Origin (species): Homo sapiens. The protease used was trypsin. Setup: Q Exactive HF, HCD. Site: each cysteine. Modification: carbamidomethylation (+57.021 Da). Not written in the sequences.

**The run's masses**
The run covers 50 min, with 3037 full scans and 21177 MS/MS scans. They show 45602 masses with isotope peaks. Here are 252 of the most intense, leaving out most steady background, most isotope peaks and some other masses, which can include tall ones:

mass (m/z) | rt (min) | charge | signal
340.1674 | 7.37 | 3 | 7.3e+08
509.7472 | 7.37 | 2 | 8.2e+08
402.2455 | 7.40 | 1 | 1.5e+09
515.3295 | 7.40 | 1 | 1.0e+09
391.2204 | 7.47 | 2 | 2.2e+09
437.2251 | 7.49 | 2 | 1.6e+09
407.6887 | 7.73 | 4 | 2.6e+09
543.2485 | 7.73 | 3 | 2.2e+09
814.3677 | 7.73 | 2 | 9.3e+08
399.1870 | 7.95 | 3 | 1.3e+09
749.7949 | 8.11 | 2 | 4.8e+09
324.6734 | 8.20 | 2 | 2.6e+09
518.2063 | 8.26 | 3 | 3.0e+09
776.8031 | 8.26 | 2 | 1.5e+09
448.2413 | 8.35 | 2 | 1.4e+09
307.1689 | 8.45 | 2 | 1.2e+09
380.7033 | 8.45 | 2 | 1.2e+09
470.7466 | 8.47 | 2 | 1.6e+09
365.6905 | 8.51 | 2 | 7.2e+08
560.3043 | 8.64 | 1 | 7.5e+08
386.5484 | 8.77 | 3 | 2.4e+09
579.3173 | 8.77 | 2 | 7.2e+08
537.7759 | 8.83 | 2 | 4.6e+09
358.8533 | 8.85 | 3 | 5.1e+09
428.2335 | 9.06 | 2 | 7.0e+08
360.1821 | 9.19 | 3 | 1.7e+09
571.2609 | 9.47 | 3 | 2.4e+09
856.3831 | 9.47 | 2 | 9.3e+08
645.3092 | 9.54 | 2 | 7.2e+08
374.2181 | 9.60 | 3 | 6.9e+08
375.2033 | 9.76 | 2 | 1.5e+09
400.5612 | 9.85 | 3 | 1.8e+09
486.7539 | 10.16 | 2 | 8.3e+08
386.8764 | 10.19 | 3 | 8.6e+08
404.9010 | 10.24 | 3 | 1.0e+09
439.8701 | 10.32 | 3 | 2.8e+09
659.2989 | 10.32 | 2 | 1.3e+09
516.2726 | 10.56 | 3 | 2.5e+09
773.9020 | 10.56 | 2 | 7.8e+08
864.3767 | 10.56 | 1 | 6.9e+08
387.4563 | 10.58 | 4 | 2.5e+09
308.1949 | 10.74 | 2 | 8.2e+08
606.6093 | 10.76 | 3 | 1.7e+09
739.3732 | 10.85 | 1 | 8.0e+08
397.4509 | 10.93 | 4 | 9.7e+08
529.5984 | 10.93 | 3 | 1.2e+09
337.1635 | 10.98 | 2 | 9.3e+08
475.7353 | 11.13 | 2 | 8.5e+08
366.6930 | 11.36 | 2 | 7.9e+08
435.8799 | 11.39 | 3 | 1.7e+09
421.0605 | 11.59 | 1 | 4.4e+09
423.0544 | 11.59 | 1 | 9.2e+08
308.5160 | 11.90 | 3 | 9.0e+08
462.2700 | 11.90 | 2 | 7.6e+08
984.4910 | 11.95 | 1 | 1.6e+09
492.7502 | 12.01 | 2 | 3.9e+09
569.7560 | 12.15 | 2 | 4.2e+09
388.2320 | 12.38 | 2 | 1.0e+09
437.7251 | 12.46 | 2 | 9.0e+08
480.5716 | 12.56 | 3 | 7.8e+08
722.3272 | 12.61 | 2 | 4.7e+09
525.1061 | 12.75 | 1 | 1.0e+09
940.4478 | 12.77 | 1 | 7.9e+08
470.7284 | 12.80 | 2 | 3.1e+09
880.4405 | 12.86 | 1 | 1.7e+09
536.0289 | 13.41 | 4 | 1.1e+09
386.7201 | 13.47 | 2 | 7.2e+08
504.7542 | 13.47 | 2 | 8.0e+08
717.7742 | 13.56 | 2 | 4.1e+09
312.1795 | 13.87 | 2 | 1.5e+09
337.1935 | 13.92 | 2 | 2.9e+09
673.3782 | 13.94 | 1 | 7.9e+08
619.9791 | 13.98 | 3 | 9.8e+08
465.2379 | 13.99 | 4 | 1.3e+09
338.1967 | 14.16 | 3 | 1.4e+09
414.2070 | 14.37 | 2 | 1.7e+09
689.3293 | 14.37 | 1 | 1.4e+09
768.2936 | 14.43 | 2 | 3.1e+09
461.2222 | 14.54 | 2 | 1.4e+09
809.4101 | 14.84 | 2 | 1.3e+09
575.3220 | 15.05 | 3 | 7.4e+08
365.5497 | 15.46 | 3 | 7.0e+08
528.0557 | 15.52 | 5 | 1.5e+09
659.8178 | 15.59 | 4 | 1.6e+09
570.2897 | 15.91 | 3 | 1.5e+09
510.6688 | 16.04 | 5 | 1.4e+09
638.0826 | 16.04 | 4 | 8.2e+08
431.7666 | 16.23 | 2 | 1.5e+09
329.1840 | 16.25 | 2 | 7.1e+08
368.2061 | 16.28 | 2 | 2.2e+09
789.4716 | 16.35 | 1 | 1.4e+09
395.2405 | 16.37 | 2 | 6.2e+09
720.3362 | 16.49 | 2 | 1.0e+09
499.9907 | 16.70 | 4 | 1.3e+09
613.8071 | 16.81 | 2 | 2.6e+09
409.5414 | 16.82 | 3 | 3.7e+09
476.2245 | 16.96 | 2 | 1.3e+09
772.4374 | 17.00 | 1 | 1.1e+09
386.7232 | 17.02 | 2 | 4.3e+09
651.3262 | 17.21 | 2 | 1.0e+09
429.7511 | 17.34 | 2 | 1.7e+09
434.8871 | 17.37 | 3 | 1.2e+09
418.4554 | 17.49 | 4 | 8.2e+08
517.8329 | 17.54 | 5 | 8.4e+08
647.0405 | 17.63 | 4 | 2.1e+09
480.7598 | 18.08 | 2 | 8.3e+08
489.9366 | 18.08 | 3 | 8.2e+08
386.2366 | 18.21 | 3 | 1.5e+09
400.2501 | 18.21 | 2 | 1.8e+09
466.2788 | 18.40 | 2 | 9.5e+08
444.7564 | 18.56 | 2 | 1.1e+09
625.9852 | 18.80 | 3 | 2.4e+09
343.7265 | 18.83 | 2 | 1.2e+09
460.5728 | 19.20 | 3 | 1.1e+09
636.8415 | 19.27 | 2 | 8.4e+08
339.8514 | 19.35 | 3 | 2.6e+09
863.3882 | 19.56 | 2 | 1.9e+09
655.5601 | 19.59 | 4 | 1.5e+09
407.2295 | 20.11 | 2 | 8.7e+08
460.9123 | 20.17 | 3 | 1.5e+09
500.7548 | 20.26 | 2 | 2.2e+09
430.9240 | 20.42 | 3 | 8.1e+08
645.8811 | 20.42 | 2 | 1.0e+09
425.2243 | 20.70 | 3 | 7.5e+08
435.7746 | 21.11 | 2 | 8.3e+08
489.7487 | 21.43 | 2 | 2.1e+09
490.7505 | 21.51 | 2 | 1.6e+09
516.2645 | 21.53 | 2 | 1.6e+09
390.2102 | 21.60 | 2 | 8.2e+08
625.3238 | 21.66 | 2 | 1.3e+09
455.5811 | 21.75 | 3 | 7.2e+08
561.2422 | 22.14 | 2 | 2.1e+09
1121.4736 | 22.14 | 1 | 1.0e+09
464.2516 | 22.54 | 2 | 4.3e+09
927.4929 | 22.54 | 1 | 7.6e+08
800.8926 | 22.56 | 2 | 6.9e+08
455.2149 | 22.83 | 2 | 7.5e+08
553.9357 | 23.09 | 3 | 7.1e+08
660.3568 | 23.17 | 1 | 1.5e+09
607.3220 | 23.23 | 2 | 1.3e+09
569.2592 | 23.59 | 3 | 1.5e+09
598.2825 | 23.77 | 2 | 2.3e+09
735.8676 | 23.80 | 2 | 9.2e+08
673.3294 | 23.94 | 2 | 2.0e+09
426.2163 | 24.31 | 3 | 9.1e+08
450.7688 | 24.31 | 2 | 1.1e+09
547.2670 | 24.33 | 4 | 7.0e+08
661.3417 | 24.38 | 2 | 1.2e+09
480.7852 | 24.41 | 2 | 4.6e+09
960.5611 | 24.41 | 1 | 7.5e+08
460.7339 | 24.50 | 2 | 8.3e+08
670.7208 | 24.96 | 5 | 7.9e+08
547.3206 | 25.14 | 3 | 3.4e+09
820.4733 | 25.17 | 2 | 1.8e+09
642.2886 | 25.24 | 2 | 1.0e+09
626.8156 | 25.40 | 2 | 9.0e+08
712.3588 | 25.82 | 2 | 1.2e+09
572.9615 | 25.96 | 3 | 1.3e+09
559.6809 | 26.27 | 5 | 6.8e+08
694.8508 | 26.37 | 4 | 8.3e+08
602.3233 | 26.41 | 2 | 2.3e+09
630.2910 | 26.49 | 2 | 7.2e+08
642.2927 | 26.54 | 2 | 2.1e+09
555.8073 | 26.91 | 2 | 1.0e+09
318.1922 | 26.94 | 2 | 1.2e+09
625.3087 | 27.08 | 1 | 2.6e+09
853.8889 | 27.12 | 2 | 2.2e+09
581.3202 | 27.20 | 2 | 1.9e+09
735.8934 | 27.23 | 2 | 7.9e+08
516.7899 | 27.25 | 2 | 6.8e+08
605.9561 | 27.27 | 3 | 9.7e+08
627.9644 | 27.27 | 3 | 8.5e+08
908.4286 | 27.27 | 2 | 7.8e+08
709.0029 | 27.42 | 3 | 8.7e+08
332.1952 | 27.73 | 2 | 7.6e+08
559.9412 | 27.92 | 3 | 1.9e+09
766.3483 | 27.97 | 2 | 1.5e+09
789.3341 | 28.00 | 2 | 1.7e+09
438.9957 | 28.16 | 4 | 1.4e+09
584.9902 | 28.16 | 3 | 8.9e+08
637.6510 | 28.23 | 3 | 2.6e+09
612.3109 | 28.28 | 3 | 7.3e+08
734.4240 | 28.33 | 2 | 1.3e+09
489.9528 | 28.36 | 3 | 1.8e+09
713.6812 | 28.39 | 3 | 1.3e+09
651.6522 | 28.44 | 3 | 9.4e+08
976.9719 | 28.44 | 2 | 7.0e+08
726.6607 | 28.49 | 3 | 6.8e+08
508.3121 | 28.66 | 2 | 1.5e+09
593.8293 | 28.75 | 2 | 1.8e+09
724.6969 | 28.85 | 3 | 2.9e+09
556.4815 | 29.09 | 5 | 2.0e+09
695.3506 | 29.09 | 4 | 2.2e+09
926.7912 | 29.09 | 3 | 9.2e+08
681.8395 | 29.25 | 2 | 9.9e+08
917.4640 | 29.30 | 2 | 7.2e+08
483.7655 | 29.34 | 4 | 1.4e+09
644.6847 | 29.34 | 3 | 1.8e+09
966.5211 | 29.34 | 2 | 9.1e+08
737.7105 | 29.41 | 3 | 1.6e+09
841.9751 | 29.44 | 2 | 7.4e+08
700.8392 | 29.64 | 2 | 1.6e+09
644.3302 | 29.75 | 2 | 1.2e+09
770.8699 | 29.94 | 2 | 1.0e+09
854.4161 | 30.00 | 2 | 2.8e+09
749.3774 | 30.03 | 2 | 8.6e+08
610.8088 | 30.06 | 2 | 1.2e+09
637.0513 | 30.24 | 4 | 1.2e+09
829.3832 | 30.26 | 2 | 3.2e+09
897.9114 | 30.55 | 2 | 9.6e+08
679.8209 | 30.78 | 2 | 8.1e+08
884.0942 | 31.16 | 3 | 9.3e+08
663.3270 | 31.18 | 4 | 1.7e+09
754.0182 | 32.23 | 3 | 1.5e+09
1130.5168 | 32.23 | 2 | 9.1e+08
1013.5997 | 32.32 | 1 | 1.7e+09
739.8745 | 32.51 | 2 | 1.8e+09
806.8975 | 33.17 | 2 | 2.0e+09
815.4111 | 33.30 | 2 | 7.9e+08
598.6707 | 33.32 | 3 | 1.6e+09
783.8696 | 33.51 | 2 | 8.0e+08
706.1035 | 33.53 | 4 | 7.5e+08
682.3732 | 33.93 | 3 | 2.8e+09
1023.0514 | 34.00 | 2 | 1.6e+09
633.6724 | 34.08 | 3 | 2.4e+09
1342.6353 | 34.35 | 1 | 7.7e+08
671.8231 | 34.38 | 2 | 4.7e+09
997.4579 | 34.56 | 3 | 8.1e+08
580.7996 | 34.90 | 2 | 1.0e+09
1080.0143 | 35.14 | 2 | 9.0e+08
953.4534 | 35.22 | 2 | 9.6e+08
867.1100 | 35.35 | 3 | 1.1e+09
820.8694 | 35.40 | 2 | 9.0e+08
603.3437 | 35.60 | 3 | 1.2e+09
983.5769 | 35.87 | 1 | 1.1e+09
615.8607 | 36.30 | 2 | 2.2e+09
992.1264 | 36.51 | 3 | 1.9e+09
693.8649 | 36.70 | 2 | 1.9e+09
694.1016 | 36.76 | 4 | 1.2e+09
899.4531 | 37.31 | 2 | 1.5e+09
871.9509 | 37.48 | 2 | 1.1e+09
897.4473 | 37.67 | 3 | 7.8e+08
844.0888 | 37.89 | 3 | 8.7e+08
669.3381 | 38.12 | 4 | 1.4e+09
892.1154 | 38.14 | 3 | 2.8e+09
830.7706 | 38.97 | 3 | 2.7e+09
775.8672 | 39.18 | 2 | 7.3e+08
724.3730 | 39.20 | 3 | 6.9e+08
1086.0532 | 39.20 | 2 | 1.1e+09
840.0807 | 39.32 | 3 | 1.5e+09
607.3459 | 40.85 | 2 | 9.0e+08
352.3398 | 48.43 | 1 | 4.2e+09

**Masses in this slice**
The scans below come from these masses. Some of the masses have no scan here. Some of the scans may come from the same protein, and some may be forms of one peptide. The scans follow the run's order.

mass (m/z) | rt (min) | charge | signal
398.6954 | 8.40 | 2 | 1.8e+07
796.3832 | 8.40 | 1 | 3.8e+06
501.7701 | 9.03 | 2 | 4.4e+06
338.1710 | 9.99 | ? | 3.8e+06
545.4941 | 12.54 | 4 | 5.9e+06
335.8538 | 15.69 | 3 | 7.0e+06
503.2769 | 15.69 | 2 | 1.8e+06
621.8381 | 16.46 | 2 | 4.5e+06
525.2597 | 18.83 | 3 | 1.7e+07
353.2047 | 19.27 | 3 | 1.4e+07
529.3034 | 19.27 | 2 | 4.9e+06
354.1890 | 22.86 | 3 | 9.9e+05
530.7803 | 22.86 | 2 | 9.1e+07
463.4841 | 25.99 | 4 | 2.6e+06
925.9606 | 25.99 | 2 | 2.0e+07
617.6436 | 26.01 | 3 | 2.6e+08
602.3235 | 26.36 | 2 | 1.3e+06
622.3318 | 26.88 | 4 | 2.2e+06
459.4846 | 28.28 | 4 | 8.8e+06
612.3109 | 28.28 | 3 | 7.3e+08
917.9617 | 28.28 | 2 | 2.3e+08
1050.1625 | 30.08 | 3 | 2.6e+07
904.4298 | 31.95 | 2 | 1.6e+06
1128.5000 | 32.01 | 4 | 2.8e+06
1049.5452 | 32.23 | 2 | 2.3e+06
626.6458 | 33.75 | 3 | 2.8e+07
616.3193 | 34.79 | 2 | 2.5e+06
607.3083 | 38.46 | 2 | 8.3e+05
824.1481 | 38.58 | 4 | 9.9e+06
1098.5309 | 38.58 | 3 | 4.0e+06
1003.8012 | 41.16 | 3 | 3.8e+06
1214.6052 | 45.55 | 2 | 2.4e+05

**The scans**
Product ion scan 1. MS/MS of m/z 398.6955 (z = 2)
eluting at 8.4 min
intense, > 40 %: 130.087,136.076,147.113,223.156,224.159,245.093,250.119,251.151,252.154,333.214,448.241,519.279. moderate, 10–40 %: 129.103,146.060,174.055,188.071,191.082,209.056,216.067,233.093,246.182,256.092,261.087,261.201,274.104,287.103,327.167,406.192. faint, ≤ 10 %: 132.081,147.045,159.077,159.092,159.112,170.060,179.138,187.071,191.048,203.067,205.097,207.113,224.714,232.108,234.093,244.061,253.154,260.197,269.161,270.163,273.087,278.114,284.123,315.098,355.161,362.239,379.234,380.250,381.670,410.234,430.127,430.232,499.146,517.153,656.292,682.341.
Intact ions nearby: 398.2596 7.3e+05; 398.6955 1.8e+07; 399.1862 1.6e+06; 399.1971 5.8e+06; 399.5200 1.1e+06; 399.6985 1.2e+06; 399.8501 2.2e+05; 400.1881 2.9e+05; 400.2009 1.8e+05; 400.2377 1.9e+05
Peak assignments:
| m/z | ion |
|---|---|
| 129.10 | y1-H2O |
| 130.09 | y1-NH3 |
| 136.08 | imm Y |
| 147.11 | y1 |
| 159.08 | int. AD-CO |
| 187.07 | int. AD |
| 203.07 | int. DS |
| 246.18 | y2 |
| 250.12 | a2 |
| 256.09 | int. ADS-H2O |
| 261.09 | b2-NH3 |
| 274.10 | int. ADS |
| 278.11 | b2 |
| 333.21 | y3 |
| 430.23 | y4-H2O |
| 448.24 | y4 |
| 519.28 | y5 |
| 682.34 | y6 |
Best match: NYADSVK - very high
Protein: Immunoglobulin heavy variable 3-11 (IGHV3-11, P01762)

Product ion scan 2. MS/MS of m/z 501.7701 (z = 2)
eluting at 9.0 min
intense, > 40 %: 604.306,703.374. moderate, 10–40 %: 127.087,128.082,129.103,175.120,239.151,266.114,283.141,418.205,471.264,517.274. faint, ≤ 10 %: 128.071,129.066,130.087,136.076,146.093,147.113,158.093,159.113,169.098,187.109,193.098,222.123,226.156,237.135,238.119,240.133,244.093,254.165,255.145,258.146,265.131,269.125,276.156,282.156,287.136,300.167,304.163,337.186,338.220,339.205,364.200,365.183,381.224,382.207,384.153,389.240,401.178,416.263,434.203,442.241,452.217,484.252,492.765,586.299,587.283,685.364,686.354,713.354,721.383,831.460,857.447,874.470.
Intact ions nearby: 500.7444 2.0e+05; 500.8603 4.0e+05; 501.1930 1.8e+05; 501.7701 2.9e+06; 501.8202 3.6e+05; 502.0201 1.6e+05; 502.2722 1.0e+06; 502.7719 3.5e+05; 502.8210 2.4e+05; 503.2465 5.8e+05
Peak assignments:
| m/z | ion |
|---|---|
| 158.09 | y1-NH3 |
| 159.11 | int. VS-CO |
| 169.10 | int. VS-H2O |
| 175.12 | y1 |
| 187.11 | int. VS |
| 244.09 | int. NE |
| 282.16 | b2-H2O |
| 283.14 | b2-NH3 |
| 287.14 | y2-NH3 |
| 300.17 | b2 |
| 304.16 | y2 |
| 381.22 | b3-H2O |
| 382.21 | b3-NH3 |
| 401.18 | y3-NH3 |
| 418.21 | y3 |
| 492.77 | precursor-H2O²⁺ |
| 517.27 | y4 |
| 586.30 | y5-H2O |
| 587.28 | y5-NH3 |
| 604.31 | y5 |
| 685.36 | y6-H2O |
| 686.35 | y6-NH3 |
| 703.37 | y6 |
| 857.45 | y7-NH3 |
| 874.47 | y7 |
Best match: QK(+43.01)VSVNER - moderate; alternatively (+43.01)-QKVSVNER - very low
The site of the modification is ambiguous.
Protein: Haptoglobin (HP, P00738)

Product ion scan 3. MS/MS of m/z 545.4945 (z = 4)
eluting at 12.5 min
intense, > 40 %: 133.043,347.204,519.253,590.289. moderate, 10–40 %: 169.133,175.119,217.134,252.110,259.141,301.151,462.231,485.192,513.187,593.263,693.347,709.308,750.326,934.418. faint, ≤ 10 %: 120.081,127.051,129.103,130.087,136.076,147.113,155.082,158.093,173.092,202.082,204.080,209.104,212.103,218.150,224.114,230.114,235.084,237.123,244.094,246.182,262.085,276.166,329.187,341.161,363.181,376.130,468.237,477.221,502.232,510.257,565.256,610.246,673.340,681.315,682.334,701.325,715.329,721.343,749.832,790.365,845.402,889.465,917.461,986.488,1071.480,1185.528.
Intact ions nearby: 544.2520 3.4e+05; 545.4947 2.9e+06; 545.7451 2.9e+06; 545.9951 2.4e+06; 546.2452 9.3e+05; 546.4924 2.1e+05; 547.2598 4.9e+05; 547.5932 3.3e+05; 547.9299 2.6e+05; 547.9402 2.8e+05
Peak assignments:
| m/z | ion |
|---|---|
| 120.08 | imm F |
| 133.04 | imm C(cam) |
| 155.08 | int. GP |
| 158.09 | y1-NH3 |
| 173.09 | int. AT |
| 175.12 | y1 |
| 212.10 | int. GGP |
| 224.11 | int. NH-CO |
| 244.09 | int. AGD |
| 252.11 | int. NH |
| 259.14 | y2-NH3 |
| 262.09 | b2 |
| 276.17 | y2 |
| 347.20 | y3 |
| 363.18 | int. PQH |
| 376.13 | b3 |
| 462.23 | y4 |
| 477.22 | b13³⁺ |
| 485.19 | a4 |
| 502.23 | y5-NH3 |
| 513.19 | b4 |
| 519.25 | y5 |
| 590.29 | y6 |
| 593.26 | b11²⁺ |
| 610.25 | b5 |
| 681.32 | a6 |
| 709.31 | b6 |
| 715.33 | b13²⁺ |
| 750.33 | y7 |
| 934.42 | b8 |
| 1071.48 | b9 |
| 1185.53 | b11 |
Best match: TCNHPVPQHGGPFCAGDATR - very high
Protein: Properdin (CFP, P27918)

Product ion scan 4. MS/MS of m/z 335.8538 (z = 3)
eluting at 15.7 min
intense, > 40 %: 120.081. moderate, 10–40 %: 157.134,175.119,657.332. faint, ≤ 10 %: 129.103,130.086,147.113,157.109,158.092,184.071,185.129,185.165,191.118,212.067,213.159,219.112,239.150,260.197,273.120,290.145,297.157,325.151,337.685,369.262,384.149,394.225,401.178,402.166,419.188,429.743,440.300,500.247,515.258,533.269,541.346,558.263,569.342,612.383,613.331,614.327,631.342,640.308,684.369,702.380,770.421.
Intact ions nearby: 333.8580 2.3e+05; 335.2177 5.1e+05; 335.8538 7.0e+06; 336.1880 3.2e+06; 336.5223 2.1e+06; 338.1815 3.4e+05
Peak assignments:
| m/z | ion |
|---|---|
| 120.08 | imm F |
| 157.11 | y1-H2O |
| 157.13 | int. AL-CO |
| 158.09 | y1-NH3 |
| 175.12 | y1 |
| 185.13 | int. AL |
| 185.17 | int. LV-CO |
| 191.12 | a2 |
| 213.16 | int. LV |
| 219.11 | b2 |
| 273.12 | y2-NH3 |
| 290.15 | y2 |
| 337.69 | y5²⁺ |
| 369.26 | int. LVR |
| 394.23 | y6²⁺ |
| 401.18 | y3-H2O |
| 402.17 | y3-NH3 |
| 419.19 | y3 |
| 429.74 | y7²⁺ |
| 440.30 | int. ALVR |
| 500.25 | int. VRED |
| 558.26 | y4-NH3 |
| 657.33 | y5-NH3 |
| 770.42 | y6-NH3 |
Best match: FALVREDR - very high
Protein: Alpha-1B-glycoprotein (A1BG, P04217)

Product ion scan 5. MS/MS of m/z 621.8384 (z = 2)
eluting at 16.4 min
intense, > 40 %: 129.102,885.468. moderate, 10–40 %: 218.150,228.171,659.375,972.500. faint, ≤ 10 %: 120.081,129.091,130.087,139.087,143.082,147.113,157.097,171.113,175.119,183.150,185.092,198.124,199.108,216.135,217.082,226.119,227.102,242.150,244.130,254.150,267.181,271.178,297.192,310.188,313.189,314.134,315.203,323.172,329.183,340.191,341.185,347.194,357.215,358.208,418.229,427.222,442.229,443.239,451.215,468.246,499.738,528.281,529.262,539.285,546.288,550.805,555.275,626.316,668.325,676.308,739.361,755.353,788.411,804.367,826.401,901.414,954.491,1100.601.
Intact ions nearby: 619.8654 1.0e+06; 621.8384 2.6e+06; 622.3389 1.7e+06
Peak assignments:
| m/z | ion |
|---|---|
| 129.10 | y1-H2O |
| 130.09 | y1-NH3 |
| 143.08 | b1 |
| 147.11 | y1 |
| 157.10 | int. SP-CO |
| 185.09 | int. SP |
| 198.12 | int. KS-H2O |
| 199.11 | int. PE-CO |
| 216.14 | int. KS |
| 218.15 | y2 |
| 227.10 | int. PE |
| 242.15 | int. LQ |
| 254.15 | b2-NH3 |
| 271.18 | b2 |
| 313.19 | int. KSP |
| 314.13 | int. SPE |
| 329.18 | y3-H2O |
| 341.19 | b3-NH3 |
| 347.19 | y3 |
| 358.21 | b3 |
| 418.23 | y4 |
| 427.22 | int. SPEL |
| 442.23 | int. KSPE |
| 443.24 | y8²⁺ |
| 468.25 | int. PELQ |
| 528.28 | y5-H2O |
| 529.26 | y5-NH3 |
| 539.29 | int. PELQA |
| 546.29 | y5 |
| 550.81 | y10²⁺ |
| 659.38 | y6 |
| 668.33 | int. PELQAE |
| 788.41 | y7 |
| 885.47 | y8 |
| 954.49 | y9-H2O |
| 972.50 | y9 |
| 1100.60 | y10 |
Best match: (+43.01)-VKSPELQAEAK - high
Protein: Apolipoprotein A-II (APOA2, P02652)

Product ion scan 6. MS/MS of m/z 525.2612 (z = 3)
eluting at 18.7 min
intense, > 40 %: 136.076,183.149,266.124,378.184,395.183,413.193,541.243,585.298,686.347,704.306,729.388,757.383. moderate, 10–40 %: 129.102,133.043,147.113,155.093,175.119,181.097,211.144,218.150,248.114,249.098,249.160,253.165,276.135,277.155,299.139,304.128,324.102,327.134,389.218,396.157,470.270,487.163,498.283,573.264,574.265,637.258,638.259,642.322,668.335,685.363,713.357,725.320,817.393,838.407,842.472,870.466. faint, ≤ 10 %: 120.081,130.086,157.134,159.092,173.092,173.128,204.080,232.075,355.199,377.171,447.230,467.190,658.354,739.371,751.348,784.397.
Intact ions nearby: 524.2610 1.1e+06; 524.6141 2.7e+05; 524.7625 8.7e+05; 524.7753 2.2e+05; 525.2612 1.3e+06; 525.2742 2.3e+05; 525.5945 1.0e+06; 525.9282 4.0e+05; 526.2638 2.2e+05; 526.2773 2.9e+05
Peak assignments:
| m/z | ion |
|---|---|
| 129.10 | y1-H2O |
| 130.09 | y1-NH3 |
| 133.04 | imm C(cam) |
| 136.08 | imm Y |
| 147.11 | y1 |
| 173.09 | int. TA |
| 204.08 | int. CA-CO |
| 218.15 | y2 |
| 232.08 | int. CA |
| 249.16 | int. LY-CO |
| 253.17 | b2-NH3 |
| 277.16 | int. LY |
| 299.14 | int. YY-CO |
| 324.10 | int. YC |
| 327.13 | int. YY |
| 378.18 | y3 |
| 470.27 | b4 |
| 487.16 | int. YYC |
| 541.24 | y4 |
| 585.30 | b5 |
| 658.35 | a6 |
| 668.34 | b6-H2O |
| 686.35 | b6 |
| 704.31 | y5 |
| 729.39 | a7 |
| 739.37 | b7-H2O |
| 757.38 | b7 |
| 817.39 | y6 |
| 842.47 | a8 |
| 870.47 | b8 |
Best match: LRAEDTALYYCAK - very high
Protein: Immunoglobulin heavy variable 3-9 (IGHV3-9, P01782) (or a close relative)

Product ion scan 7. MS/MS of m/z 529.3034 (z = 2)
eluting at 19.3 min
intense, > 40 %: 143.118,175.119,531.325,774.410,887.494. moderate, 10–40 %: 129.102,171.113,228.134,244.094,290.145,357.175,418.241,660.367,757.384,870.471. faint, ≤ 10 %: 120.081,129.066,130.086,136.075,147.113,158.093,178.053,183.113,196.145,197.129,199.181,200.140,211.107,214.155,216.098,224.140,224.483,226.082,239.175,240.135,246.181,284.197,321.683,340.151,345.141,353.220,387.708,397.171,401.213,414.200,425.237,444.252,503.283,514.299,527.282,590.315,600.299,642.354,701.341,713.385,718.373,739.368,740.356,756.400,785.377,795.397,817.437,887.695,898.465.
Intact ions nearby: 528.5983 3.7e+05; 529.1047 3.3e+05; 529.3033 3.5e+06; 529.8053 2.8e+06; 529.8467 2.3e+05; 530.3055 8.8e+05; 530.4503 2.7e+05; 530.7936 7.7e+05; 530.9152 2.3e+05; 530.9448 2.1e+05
Peak assignments:
| m/z | ion |
|---|---|
| 143.12 | a2 |
| 158.09 | y1-NH3 |
| 171.11 | b2 |
| 175.12 | y1 |
| 200.14 | int. LN-CO |
| 216.10 | int. NE-CO |
| 226.08 | int. NE-H2O |
| 228.13 | int. LN |
| 244.09 | int. NE |
| 284.20 | b3 |
| 290.15 | y2 |
| 321.68 | y5-H2O²⁺ |
| 357.18 | int. LNE |
| 387.71 | y6²⁺ |
| 401.21 | y3-NH3 |
| 418.24 | y3 |
| 444.25 | y7²⁺ |
| 514.30 | y4-NH3 |
| 527.28 | b5 |
| 531.33 | y4 |
| 642.35 | y5-H2O |
| 660.37 | y5 |
| 756.40 | y6-H2O |
| 757.38 | y6-NH3 |
| 774.41 | y6 |
| 870.47 | y7-NH3 |
| 887.49 | y7 |
Best match: GILNEIKDR - very high
Protein: Complement component C8 beta chain (C8B, P07358)

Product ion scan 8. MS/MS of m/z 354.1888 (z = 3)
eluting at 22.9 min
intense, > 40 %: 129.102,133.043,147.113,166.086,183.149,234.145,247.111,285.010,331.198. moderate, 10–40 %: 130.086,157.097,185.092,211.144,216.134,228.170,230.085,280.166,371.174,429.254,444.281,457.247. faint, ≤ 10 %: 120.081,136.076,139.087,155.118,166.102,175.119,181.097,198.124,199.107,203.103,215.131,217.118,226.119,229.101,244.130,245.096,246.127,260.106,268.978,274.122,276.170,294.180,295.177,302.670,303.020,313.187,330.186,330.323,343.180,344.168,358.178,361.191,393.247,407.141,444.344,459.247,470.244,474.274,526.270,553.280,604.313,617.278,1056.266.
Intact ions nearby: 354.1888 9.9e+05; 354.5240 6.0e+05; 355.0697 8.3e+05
Peak assignments:
| m/z | ion |
|---|---|
| 129.10 | y1-H2O |
| 130.09 | y1-NH3 |
| 133.04 | imm C(cam) |
| 147.11 | y1 |
| 157.10 | y3-H2O²⁺ |
| 166.10 | y3²⁺ |
| 183.15 | int. PI-CO |
| 185.09 | int. PS |
| 211.14 | int. PI |
| 216.13 | y2-H2O |
| 217.12 | y2-NH3 |
| 229.10 | b2-H2O |
| 234.15 | y2 |
| 245.10 | int. M(+15.99)P |
| 246.13 | int. IC-CO |
| 247.11 | b2 |
| 274.12 | int. IC |
| 280.17 | b3-CH4SO |
| 313.19 | y3-H2O |
| 331.20 | y3 |
| 344.17 | b3 |
| 358.18 | int. M(+15.99)PI |
| 371.17 | int. PIC |
| 393.25 | b4-CH4SO |
| 429.25 | a4 |
| 444.28 | y4 |
| 457.25 | b4 |
| 553.28 | b5-CH4SO |
| 604.31 | y5 |
| 617.28 | b5 |
Best match: VM(+15.99)PICLPSK - very high
Protein: Haptoglobin (HP, P00738) (or a close relative)

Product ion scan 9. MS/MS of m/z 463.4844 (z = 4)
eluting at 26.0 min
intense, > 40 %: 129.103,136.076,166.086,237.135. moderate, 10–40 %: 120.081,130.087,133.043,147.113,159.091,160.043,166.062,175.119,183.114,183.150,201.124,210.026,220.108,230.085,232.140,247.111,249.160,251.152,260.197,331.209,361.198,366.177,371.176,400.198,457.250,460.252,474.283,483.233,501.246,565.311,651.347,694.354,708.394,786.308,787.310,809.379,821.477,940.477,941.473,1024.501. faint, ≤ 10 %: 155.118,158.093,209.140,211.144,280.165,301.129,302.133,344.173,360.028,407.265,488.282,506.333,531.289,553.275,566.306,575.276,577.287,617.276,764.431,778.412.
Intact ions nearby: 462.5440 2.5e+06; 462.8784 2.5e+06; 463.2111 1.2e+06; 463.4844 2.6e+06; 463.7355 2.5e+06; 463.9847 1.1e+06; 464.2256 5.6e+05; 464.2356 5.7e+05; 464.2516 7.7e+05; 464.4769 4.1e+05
Against scan 8, this peptide measures about 790.36 Da heavier. The peaks in common include scan 8's b2, b4 and b5. Moved by the same mass: that scan's y2 to 1024.50 (y9 here).
Peak assignments:
| m/z | ion |
|---|---|
| 133.04 | imm C(cam) |
| 136.08 | imm Y |
| 158.09 | y1-NH3 |
| 175.12 | y1 |
| 183.11 | b2-CH4SO |
| 232.14 | y2 |
| 247.11 | b2 |
| 280.17 | b3-CH4SO |
| 331.21 | y3 |
| 371.18 | int. PIC |
| 457.25 | b4 |
| 460.25 | y4 |
| 531.29 | y5 |
| 617.28 | b5 |
| 694.35 | y6 |
| 809.38 | y7 |
| 1024.50 | y9 |
Best match: VM(+15.99)PICLPSKDYAEVGR - very high
Protein: Haptoglobin (HP, P00738)
Probable second peptide in the scan: AKDLHLSDVFLK (3+, m/z 462.60): y1 147.11, y2 260.20, y3 407.27, y4 506.33, b5 565.31, y6 708.39, y7 821.48

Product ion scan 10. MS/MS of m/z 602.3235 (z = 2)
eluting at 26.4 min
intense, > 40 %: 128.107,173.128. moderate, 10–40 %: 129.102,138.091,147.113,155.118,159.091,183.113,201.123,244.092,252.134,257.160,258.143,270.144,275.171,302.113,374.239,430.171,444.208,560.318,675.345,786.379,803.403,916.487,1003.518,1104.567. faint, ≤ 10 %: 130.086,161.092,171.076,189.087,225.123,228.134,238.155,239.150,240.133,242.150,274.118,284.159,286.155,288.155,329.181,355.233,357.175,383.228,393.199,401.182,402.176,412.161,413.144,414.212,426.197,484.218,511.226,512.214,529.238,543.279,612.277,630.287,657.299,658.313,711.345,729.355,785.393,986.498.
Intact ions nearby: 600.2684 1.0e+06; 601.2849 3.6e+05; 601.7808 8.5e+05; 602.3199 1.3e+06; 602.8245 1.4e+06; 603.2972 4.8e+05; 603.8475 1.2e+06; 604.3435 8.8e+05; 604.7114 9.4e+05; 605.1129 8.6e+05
Peak assignments:
| m/z | ion |
|---|---|
| 129.10 | y1-H2O |
| 130.09 | y1-NH3 |
| 147.11 | y1 |
| 159.09 | imm W |
| 161.09 | int. TS-CO |
| 171.08 | int. TS-H2O |
| 173.13 | a2 |
| 183.11 | b2-H2O |
| 189.09 | int. TS |
| 201.12 | b2 |
| 228.13 | int. VQ |
| 242.15 | int. IQ |
| 244.09 | int. QD |
| 257.16 | y2-H2O |
| 258.14 | y2-NH3 |
| 270.14 | b3-H2O |
| 274.12 | int. DW-CO |
| 275.17 | y2 |
| 286.16 | int. WV |
| 288.16 | b3 |
| 302.11 | int. DW |
| 329.18 | int. SIQ |
| 357.18 | int. IQD |
| 374.24 | y3 |
| 383.23 | b4-H2O |
| 393.20 | y6-H2O²⁺ |
| 401.18 | int. DWV |
| 414.21 | int. WVQ |
| 430.17 | int. QDW |
| 444.21 | int. SIQD |
| 529.24 | int. QDWV |
| 560.32 | y4 |
| 658.31 | y5-NH3 |
| 675.35 | y5 |
| 785.39 | y6-H2O |
| 786.38 | y6-NH3 |
| 803.40 | y6 |
| 916.49 | y7 |
| 986.50 | y8-NH3 |
| 1003.52 | y8 |
| 1104.57 | y9 |
Best match: VTSIQDWVQK - very high
Protein: Haptoglobin (HP, P00738)

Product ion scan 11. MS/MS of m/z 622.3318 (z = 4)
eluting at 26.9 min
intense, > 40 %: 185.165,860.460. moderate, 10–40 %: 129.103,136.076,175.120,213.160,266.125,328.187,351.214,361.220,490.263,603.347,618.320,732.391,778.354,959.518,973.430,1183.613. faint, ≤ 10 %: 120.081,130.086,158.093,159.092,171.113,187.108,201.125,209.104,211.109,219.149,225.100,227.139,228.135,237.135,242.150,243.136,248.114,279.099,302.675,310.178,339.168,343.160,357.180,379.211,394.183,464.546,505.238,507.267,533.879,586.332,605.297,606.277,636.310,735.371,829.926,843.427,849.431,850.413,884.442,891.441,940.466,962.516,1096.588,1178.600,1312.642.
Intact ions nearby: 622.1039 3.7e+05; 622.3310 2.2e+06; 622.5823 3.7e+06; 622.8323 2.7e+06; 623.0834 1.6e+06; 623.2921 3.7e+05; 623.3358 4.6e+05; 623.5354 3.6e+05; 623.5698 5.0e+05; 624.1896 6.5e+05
Peak assignments:
| m/z | ion |
|---|---|
| 158.09 | y1-NH3 |
| 171.11 | int. LG |
| 175.12 | y1 |
| 185.17 | a2 |
| 187.11 | int. VS |
| 209.10 | int. AH |
| 213.16 | b2 |
| 225.10 | int. SH |
| 228.14 | int. NL |
| 237.14 | int. HV |
| 242.15 | int. LGA |
| 243.14 | int. LE |
| 266.13 | int. HQ |
| 339.17 | int. QEV-H2O |
| 343.16 | int. EVN |
| 357.18 | int. QEV |
| 361.22 | y3 |
| 379.21 | int. LGAH |
| 394.18 | int. GAHQ |
| 490.26 | y4 |
| 603.35 | y5 |
| 732.39 | y6 |
| 843.43 | y7-NH3 |
| 884.44 | y15²⁺ |
| 959.52 | y8 |
| 1096.59 | y9 |
| 1183.61 | y10 |
| 1312.64 | y11 |
Best match: VILGAHQEVNLESHVQEIEVSR - very high
Protein: Apolipoprotein(a) (LPA, P08519)

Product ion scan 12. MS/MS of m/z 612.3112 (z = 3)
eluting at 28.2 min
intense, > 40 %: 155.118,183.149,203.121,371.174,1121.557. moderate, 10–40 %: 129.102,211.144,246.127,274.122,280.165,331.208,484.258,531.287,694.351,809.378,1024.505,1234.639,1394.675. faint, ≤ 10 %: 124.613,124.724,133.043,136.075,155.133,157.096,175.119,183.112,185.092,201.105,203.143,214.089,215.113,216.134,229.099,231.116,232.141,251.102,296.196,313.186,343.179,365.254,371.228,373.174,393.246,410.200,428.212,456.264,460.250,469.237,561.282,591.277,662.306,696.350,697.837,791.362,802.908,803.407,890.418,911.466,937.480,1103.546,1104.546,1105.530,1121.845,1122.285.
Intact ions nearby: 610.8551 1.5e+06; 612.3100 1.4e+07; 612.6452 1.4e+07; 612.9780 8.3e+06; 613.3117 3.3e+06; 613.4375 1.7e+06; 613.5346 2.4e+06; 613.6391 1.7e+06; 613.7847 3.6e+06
Against scan 9, the neutral mass is about 16.00 Da lighter. The peaks in common include scan 9's y1, y2, y3, y4, y5, y6, y7 and y9. Shifted by that mass: scan 9's b2 to 231.12.
Peak assignments:
| m/z | ion |
|---|---|
| 129.10 | int. VG-CO |
| 133.04 | imm C(cam) |
| 136.08 | imm Y |
| 157.10 | int. VG |
| 175.12 | y1 |
| 183.15 | int. PI-CO |
| 185.09 | int. PS |
| 201.11 | int. MP-CO |
| 203.12 | a2 |
| 211.14 | int. PI |
| 215.11 | y2-NH3 |
| 216.13 | int. SK |
| 229.10 | int. MP |
| 231.12 | b2 |
| 232.14 | y2 |
| 246.13 | int. IC-CO |
| 274.12 | int. IC |
| 313.19 | int. PSK |
| 331.21 | y3 |
| 371.17 | int. PIC |
| 428.21 | int. PSKD |
| 460.25 | y4 |
| 469.24 | y8²⁺ |
| 484.26 | int. PICL |
| 531.29 | y5 |
| 561.28 | y10²⁺ |
| 591.28 | int. PSKDY |
| 694.35 | y6 |
| 696.35 | b6-H2O |
| 697.84 | y12²⁺ |
| 791.36 | y7-H2O |
| 802.91 | y14²⁺ |
| 803.41 | y14²⁺+i |
| 809.38 | y7 |
| 937.48 | y8 |
| 1024.51 | y9 |
| 1103.55 | y10-H2O |
| 1121.56 | y10 |
| 1234.64 | y11 |
| 1394.68 | y12 |
Best match: VMPICLPSKDYAEVGR - very high
Protein: Haptoglobin (HP, P00738)

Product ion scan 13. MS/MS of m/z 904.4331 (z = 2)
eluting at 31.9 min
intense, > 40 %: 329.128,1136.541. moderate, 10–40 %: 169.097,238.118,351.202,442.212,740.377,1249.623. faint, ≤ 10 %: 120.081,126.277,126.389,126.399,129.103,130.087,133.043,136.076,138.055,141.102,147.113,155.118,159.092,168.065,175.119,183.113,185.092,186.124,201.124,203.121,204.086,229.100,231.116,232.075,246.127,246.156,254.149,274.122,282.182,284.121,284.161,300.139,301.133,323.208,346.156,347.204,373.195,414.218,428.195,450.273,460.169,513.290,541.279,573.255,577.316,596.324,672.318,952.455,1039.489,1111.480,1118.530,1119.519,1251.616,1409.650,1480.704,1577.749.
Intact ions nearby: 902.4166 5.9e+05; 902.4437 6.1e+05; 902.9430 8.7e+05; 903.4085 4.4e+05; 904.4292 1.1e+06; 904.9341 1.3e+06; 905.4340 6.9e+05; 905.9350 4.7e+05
Peak assignments:
| m/z | ion |
|---|---|
| 133.04 | imm C(cam) |
| 136.08 | imm Y |
| 141.10 | int. PA-CO |
| 169.10 | int. PA |
| 175.12 | y1 |
| 183.11 | int. VT-H2O |
| 185.09 | int. PS |
| 201.12 | int. VT |
| 203.12 | a2 |
| 229.10 | int. MP |
| 231.12 | b2 |
| 232.08 | int. AC |
| 246.13 | int. CL-CO |
| 246.16 | y2 |
| 274.12 | int. CL |
| 300.14 | int. MPA |
| 329.13 | int. PAC |
| 347.20 | y3 |
| 442.21 | int. PACL |
| 460.17 | int. MPAC |
| 577.32 | y5 |
| 672.32 | b6 |
| 740.38 | y6 |
| 952.46 | y8 |
| 1039.49 | y9 |
| 1118.53 | y10-H2O |
| 1119.52 | y10-NH3 |
| 1136.54 | y10 |
| 1249.62 | y11 |
| 1409.65 | y12 |
| 1480.70 | y13 |
| 1577.75 | y14 |
Best match: VMPACLPSPDYMVTAR - very high
Protein: Apolipoprotein(a) (LPA, P08519)

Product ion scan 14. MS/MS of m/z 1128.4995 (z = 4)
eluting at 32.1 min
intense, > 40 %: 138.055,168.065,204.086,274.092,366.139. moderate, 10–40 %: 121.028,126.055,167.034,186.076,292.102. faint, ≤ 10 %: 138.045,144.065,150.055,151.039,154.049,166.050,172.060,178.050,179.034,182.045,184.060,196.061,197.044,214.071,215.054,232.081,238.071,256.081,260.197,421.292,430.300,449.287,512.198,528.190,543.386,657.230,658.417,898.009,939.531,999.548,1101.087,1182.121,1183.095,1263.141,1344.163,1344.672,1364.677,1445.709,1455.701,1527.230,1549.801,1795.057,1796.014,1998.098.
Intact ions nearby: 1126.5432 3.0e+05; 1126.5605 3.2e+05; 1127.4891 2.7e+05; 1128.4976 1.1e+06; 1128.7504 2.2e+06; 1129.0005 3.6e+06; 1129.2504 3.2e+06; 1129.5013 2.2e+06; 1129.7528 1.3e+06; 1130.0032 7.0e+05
Peak assignments:
| m/z | ion |
|---|---|
| 138.06 | HexNAc fragment oxonium |
| 144.07 | HexNAc fragment oxonium |
| 168.07 | HexNAc-2H2O oxonium |
| 186.08 | HexNAc-H2O oxonium |
| 204.09 | HexNAc oxonium |
| 260.20 | y2 |
| 274.09 | NeuAc-H2O oxonium |
| 292.10 | NeuAc oxonium |
| 366.14 | HexHexNAc oxonium |
| 421.29 | a4 |
| 430.30 | y4 |
| 449.29 | b4 |
| 512.20 | HexHexNAcFuc oxonium |
| 528.19 | Hex2HexNAc oxonium |
| 543.39 | y5 |
| 657.23 | HexHexNAcNeuAc oxonium |
| 658.42 | y6 |
| 898.01 | Y0²⁺ |
| 999.55 | Y1²⁺ |
| 1101.09 | Y2²⁺ |
| 1182.12 | Y3²⁺ |
| 1263.14 | Y4²⁺ |
| 1344.16 | Y5²⁺ |
| 1344.67 | Y5²⁺+i |
| 1998.10 | Y1 |
Best match: VVLHPN(+2715.96)YSQVDIGLIK - high
Protein: Haptoglobin (HP, P00738)

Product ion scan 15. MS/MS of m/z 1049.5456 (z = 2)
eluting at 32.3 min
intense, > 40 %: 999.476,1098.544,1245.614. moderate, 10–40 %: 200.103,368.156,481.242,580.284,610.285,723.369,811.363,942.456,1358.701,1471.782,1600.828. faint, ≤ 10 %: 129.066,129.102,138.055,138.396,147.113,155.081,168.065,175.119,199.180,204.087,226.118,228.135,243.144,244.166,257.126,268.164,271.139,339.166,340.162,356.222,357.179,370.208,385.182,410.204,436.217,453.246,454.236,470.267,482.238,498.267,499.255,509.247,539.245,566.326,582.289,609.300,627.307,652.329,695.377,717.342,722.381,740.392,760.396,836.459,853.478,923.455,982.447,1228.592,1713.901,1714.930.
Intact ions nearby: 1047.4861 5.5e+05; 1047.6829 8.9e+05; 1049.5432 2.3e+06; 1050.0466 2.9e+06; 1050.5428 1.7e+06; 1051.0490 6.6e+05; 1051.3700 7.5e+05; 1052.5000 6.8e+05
Peak assignments:
| m/z | ion |
|---|---|
| 129.07 | b2 |
| 155.08 | int. GP |
| 175.12 | y1 |
| 200.10 | b3 |
| 226.12 | int. PQ |
| 228.14 | int. NL |
| 243.14 | a4 |
| 257.13 | int. AAN |
| 271.14 | b4 |
| 339.17 | int. NLE-H2O |
| 357.18 | int. NLE |
| 368.16 | b5-NH3 |
| 370.21 | int. AANL |
| 385.18 | b5 |
| 481.24 | b6-NH3 |
| 498.27 | b6 |
| 509.25 | y4 |
| 580.28 | y5 |
| 609.30 | b7-H2O |
| 610.29 | b7-NH3 |
| 627.31 | b7 |
| 717.34 | y6 |
| 722.38 | b8-H2O |
| 723.37 | b8-NH3 |
| 740.39 | b8 |
| 836.46 | b9-NH3 |
| 853.48 | b9 |
| 942.46 | y8 |
| 982.45 | y9-NH3 |
| 999.48 | y9 |
| 1098.54 | y10 |
| 1228.59 | y11-NH3 |
| 1245.61 | y11 |
| 1358.70 | y12 |
| 1471.78 | y13 |
| 1600.83 | y14 |
| 1713.90 | y15 |
Best match: GAAANLELIFVGPQHAGNYR - very high
Protein: Alpha-1B-glycoprotein (A1BG, P04217)

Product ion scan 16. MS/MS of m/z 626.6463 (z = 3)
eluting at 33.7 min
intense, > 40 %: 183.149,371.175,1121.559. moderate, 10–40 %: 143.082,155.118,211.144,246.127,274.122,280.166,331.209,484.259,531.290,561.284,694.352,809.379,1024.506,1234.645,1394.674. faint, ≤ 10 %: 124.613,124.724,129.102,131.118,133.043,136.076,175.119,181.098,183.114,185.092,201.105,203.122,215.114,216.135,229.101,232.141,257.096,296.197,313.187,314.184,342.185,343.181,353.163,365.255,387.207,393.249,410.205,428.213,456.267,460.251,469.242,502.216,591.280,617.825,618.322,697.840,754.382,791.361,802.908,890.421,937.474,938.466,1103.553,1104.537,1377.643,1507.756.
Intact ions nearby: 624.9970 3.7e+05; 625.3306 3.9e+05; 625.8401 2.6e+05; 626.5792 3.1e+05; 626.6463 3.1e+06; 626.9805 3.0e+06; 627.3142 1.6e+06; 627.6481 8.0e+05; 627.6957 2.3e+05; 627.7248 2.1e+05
Relative to scan 12, the neutral mass is about 43.01 Da heavier. Shared peaks include that scan's y8²⁺, y9, y10, y10²⁺, y11, y12, y12²⁺ and y14²⁺. Shifted by that mass: that scan's b2 to 274.12.
Peak assignments:
| m/z | ion |
|---|---|
| 133.04 | imm C(cam) |
| 136.08 | imm Y |
| 143.08 | b1 |
| 175.12 | y1 |
| 183.15 | int. PI-CO |
| 185.09 | int. PS |
| 201.11 | int. MP-CO |
| 211.14 | int. PI |
| 215.11 | y2-NH3 |
| 216.14 | int. SK |
| 229.10 | int. MP |
| 232.14 | y2 |
| 246.13 | a2 |
| 274.12 | b2 |
| 313.19 | int. PSK |
| 314.18 | y3-NH3 |
| 331.21 | y3 |
| 342.19 | int. MPI |
| 343.18 | a3 |
| 353.16 | b3-H2O |
| 371.18 | b3 |
| 387.21 | int. ICL |
| 428.21 | int. PSKD |
| 456.27 | a4 |
| 460.25 | y4 |
| 469.24 | y8²⁺ |
| 484.26 | b4 |
| 502.22 | int. MPIC |
| 531.29 | y5 |
| 561.28 | y10²⁺ |
| 591.28 | int. PSKDY |
| 617.83 | y11²⁺ |
| 618.32 | y11²⁺+i |
| 694.35 | y6 |
| 697.84 | y12²⁺ |
| 754.38 | y13²⁺ |
| 791.36 | y7-H2O |
| 802.91 | y14²⁺ |
| 809.38 | y7 |
| 937.47 | y8 |
| 1024.51 | y9 |
| 1103.55 | y10-H2O |
| 1104.54 | y10-NH3 |
| 1121.56 | y10 |
| 1234.65 | y11 |
| 1377.64 | y12-NH3 |
| 1394.67 | y12 |
| 1507.76 | y13 |
Best match: (+43.01)-VMPICLPSKDYAEVGR - moderate
Protein: Haptoglobin (HP, P00738), if the peptide is right

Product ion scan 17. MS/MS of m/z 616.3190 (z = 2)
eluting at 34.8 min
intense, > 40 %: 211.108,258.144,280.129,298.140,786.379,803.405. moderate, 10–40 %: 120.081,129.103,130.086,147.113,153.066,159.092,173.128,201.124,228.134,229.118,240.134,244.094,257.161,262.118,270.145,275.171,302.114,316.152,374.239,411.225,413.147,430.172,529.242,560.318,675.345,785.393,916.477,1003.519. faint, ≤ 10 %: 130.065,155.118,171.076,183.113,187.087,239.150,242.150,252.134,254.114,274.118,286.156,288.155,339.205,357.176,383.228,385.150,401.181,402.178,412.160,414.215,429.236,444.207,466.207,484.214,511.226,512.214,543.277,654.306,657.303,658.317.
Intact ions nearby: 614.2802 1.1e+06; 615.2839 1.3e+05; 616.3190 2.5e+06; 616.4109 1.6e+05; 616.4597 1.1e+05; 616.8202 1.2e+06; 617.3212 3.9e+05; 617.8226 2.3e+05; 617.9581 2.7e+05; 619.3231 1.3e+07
Relative to scan 10, the neutral mass is about 27.99 Da heavier. Recurring here: scan 10's y1, y2, y3, y4, y5, y6 and y8. Shifted by that mass: scan 10's b2 to 229.12, b3 to 316.15.
Peak assignments:
| m/z | ion |
|---|---|
| 129.10 | y1-H2O |
| 130.09 | y1-NH3 |
| 147.11 | y1 |
| 159.09 | imm W |
| 201.12 | a2 |
| 211.11 | b2-H2O |
| 228.13 | int. VQ |
| 229.12 | b2 |
| 242.15 | int. IQ |
| 244.09 | int. QD |
| 257.16 | y2-H2O |
| 258.14 | y2-NH3 |
| 274.12 | int. DW-CO |
| 275.17 | y2 |
| 286.16 | int. WV |
| 288.16 | a3 |
| 298.14 | b3-H2O |
| 302.11 | int. DW |
| 316.15 | b3 |
| 357.18 | int. IQD |
| 374.24 | y3 |
| 401.18 | int. DWV |
| 411.23 | b4-H2O |
| 414.22 | int. WVQ |
| 429.24 | b4 |
| 430.17 | int. QDW |
| 444.21 | int. SIQD |
| 529.24 | int. QDWV |
| 560.32 | y4 |
| 654.31 | b6-H2O |
| 658.32 | y5-NH3 |
| 675.35 | y5 |
| 785.39 | y6-H2O |
| 786.38 | y6-NH3 |
| 803.41 | y6 |
| 1003.52 | y8 |
Best match: (+27.99)-VTSIQDWVQK - high
Protein: Haptoglobin (HP, P00738)

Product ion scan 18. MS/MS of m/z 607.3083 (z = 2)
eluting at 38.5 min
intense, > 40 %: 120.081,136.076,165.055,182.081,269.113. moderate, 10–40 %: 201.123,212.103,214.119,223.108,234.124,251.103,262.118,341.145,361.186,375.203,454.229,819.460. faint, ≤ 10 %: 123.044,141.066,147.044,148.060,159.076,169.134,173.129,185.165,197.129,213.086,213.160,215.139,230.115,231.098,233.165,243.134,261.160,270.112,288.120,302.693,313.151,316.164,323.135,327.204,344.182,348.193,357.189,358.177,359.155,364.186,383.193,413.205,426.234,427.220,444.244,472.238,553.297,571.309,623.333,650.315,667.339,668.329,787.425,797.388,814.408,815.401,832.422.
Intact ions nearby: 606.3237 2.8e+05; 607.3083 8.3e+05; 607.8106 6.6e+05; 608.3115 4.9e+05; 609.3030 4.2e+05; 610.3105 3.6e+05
Peak assignments:
| m/z | ion |
|---|---|
| 120.08 | imm F |
| 136.08 | imm Y |
| 141.07 | int. GT-H2O |
| 159.08 | int. GT |
| 173.13 | int. LS-CO |
| 182.08 | y1 |
| 185.17 | int. LV-CO |
| 201.12 | int. LS |
| 212.10 | b3-H2O |
| 213.09 | int. TE-H2O |
| 213.16 | int. LV |
| 214.12 | int. VN |
| 215.14 | int. EL-CO |
| 230.12 | b3 |
| 231.10 | int. TE |
| 233.17 | int. FL-CO |
| 234.12 | int. NF-CO |
| 243.13 | int. EL |
| 251.10 | y2-H2O |
| 261.16 | int. FL |
| 262.12 | int. NF |
| 269.11 | y2 |
| 288.12 | int. GTE |
| 327.20 | int. LVN |
| 341.15 | b4-H2O |
| 344.18 | int. TEL |
| 348.19 | int. FLS |
| 359.16 | b4 |
| 361.19 | int. VNF |
| 364.19 | y3-H2O |
| 375.20 | int. NFL |
| 444.24 | a5 |
| 454.23 | b5-H2O |
| 472.24 | b5 |
| 553.30 | b6-H2O |
| 571.31 | b6 |
| 667.34 | b7-H2O |
| 668.33 | b7-NH3 |
| 814.41 | b8-H2O |
| 815.40 | b8-NH3 |
| 832.42 | b8 |
Best match: AGTELVNFLSY - very high
Protein: Apolipoprotein A-II (APOA2, P02652)

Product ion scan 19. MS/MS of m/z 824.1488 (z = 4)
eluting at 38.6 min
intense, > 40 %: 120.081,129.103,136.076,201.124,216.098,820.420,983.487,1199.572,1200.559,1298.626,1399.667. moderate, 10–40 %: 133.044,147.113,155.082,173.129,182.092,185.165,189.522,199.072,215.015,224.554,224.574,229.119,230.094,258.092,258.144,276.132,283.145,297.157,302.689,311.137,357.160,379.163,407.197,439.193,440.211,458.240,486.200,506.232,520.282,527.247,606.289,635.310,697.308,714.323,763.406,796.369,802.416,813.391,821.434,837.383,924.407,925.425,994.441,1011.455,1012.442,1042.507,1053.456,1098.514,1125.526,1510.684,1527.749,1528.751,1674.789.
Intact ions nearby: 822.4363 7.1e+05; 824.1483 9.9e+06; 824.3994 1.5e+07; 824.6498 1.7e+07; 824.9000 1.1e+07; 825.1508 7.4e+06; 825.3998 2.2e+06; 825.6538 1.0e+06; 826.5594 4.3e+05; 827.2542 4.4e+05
Peak assignments:
| m/z | ion |
|---|---|
| 120.08 | imm F |
| 129.10 | y1-H2O |
| 133.04 | imm C(cam) |
| 136.08 | imm Y |
| 147.11 | y1 |
| 173.13 | int. SL-CO |
| 182.09 | b2-H2O |
| 201.12 | int. SL |
| 216.10 | int. SQ |
| 229.12 | int. VE |
| 230.09 | int. PC-CO |
| 258.09 | int. PC |
| 258.14 | y2-H2O |
| 276.13 | int. FQ |
| 283.15 | int. YF-CO |
| 311.14 | int. YF |
| 357.16 | int. PCV |
| 379.16 | int. SQY |
| 407.20 | y3 |
| 440.21 | b4-NH3 |
| 486.20 | int. EPCV |
| 506.23 | b9-H2O²⁺ |
| 520.28 | y4 |
| 635.31 | y5 |
| 697.31 | b6-NH3 |
| 714.32 | b6 |
| 763.41 | y6 |
| 796.37 | b7-NH3 |
| 802.42 | y7-H2O |
| 813.39 | b7 |
| 820.42 | y7 |
| 924.41 | b8-H2O |
| 925.43 | b24³⁺ |
| 983.49 | y8 |
| 1011.46 | b9-H2O |
| 1012.44 | b9-NH3 |
| 1098.51 | y9 |
| 1125.53 | b10-NH3 |
| 1199.57 | y10 |
| 1298.63 | y11 |
| 1399.67 | y12 |
| 1510.68 | y13-NH3 |
| 1527.75 | y13 |
| 1528.75 | y13+i |
| 1674.79 | y14 |
Best match: QAKEPCVESLVSQYFQTVTDYGKDLMEK - very high
Protein: Apolipoprotein A-II (APOA2, P02652)

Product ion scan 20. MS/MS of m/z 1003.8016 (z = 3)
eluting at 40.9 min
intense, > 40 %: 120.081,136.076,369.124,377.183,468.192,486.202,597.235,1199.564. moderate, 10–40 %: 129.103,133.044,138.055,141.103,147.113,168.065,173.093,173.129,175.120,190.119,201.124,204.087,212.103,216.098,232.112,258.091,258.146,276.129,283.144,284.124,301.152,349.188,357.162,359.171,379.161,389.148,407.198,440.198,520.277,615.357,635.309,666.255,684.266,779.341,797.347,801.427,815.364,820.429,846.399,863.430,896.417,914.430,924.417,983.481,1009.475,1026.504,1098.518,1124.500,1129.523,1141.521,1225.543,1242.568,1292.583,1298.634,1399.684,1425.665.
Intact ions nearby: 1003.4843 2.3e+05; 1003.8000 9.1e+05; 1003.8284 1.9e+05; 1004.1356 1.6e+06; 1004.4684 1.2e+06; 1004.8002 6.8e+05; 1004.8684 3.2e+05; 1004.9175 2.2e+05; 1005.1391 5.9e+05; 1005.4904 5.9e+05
Peak assignments: no assignments
Best match: no confident match

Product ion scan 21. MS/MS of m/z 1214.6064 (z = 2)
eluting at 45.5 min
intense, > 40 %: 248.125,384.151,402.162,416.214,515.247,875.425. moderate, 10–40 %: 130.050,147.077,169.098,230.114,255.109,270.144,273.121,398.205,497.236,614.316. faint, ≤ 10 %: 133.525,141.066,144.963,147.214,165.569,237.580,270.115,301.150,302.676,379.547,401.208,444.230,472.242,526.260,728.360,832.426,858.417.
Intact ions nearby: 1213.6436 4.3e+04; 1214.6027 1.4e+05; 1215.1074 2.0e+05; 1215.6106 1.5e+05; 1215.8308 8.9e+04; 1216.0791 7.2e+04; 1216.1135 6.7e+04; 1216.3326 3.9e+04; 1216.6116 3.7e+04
Peak assignments:
| m/z | ion |
|---|---|
| 130.05 | y1-NH3 |
| 147.08 | y1 |
| 169.10 | int. PA |
| 230.11 | y2-H2O |
| 248.13 | y2 |
| 255.11 | b3-H2O |
| 270.14 | int. PAT |
| 273.12 | b3 |
| 301.15 | y3-H2O |
| 384.15 | b4-H2O |
| 398.21 | y4-H2O |
| 402.16 | b4 |
| 416.21 | y4 |
| 497.24 | b5-H2O |
| 515.25 | b5 |
| 526.26 | y5-H2O |
| 614.32 | b6 |
| 728.36 | b7 |
| 875.43 | b8 |
Best match: (+43.01)-AGTELVNFLSYFVELGTQPATQ - low
Protein: Apolipoprotein A-II (APOA2, P02652), if the peptide is right

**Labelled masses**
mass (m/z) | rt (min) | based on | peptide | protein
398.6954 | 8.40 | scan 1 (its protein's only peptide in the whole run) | NYADSVK | IGHV3-11 (rests on one peptide)
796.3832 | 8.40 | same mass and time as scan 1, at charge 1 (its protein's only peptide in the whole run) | NYADSVK | IGHV3-11 (rests on one peptide)
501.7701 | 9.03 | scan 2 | QK(+43.01)VSVNER (site uncertain) | HP
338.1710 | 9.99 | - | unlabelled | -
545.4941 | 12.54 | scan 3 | TCNHPVPQHGGPFCAGDATR | CFP
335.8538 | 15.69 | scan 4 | FALVREDR | A1BG
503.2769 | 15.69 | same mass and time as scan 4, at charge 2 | FALVREDR | A1BG
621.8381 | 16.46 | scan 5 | (+43.01)-VKSPELQAEAK | APOA2
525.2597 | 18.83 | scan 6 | LRAEDTALYYCAK | IGHV3-9 (or a close relative)
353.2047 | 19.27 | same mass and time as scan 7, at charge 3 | GILNEIKDR | C8B
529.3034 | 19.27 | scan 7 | GILNEIKDR | C8B
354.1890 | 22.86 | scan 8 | VM(+15.99)PICLPSK | HP (or a close relative)
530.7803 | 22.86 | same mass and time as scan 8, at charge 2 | VM(+15.99)PICLPSK | HP (or a close relative)
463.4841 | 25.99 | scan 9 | VM(+15.99)PICLPSKDYAEVGR | HP
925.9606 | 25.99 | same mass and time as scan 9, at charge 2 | VM(+15.99)PICLPSKDYAEVGR | HP
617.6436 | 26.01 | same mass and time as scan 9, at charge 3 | VM(+15.99)PICLPSKDYAEVGR | HP
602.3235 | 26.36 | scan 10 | VTSIQDWVQK | HP
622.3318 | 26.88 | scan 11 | VILGAHQEVNLESHVQEIEVSR | LPA
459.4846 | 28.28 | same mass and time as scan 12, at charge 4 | VMPICLPSKDYAEVGR | HP
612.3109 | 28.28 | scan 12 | VMPICLPSKDYAEVGR | HP
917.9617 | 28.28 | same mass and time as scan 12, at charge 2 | VMPICLPSKDYAEVGR | HP
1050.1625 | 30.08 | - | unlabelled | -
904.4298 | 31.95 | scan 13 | VMPACLPSPDYMVTAR | LPA
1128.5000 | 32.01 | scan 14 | VVLHPN(+2715.96)YSQVDIGLIK | HP
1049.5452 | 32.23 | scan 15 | GAAANLELIFVGPQHAGNYR | A1BG
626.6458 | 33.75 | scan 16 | (+43.01)-VMPICLPSKDYAEVGR (uncertain) | HP, if the peptide is right
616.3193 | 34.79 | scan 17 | (+27.99)-VTSIQDWVQK | HP
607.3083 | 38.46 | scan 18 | AGTELVNFLSY | APOA2
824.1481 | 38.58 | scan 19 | QAKEPCVESLVSQYFQTVTDYGKDLMEK | APOA2
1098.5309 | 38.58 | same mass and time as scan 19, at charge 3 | QAKEPCVESLVSQYFQTVTDYGKDLMEK | APOA2
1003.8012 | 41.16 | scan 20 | unlabelled | -
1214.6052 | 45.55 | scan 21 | (+43.01)-AGTELVNFLSYFVELGTQPATQ (only a guess) | APOA2, if the peptide is right

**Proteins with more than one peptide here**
- Scans 2, 8, 9, 10, 12, 14 and 17: 5 peptides of Haptoglobin (HP, P00738). These scans cover residues 236-251, 254-277 and 392-401 of its 406 residues. 1 of the peptides could also come from a close relative. Scan 16 may belong here too.
- Scans 4 and 15: 2 peptides of Alpha-1B-glycoprotein (A1BG, P04217). These scans cover residues 334-341 and 450-469 of its 495 residues.
- Scans 5, 18 and 19: 3 peptides of Apolipoprotein A-II (APOA2, P02652). These scans cover residues 24-62 and 79-89 of its 100 residues. Scan 21 may belong here too.
- Scans 11 and 13: 2 peptides of Apolipoprotein(a) (LPA, P08519). These scans cover residues 1874-1895 and 1920-1935 of its 2040 residues.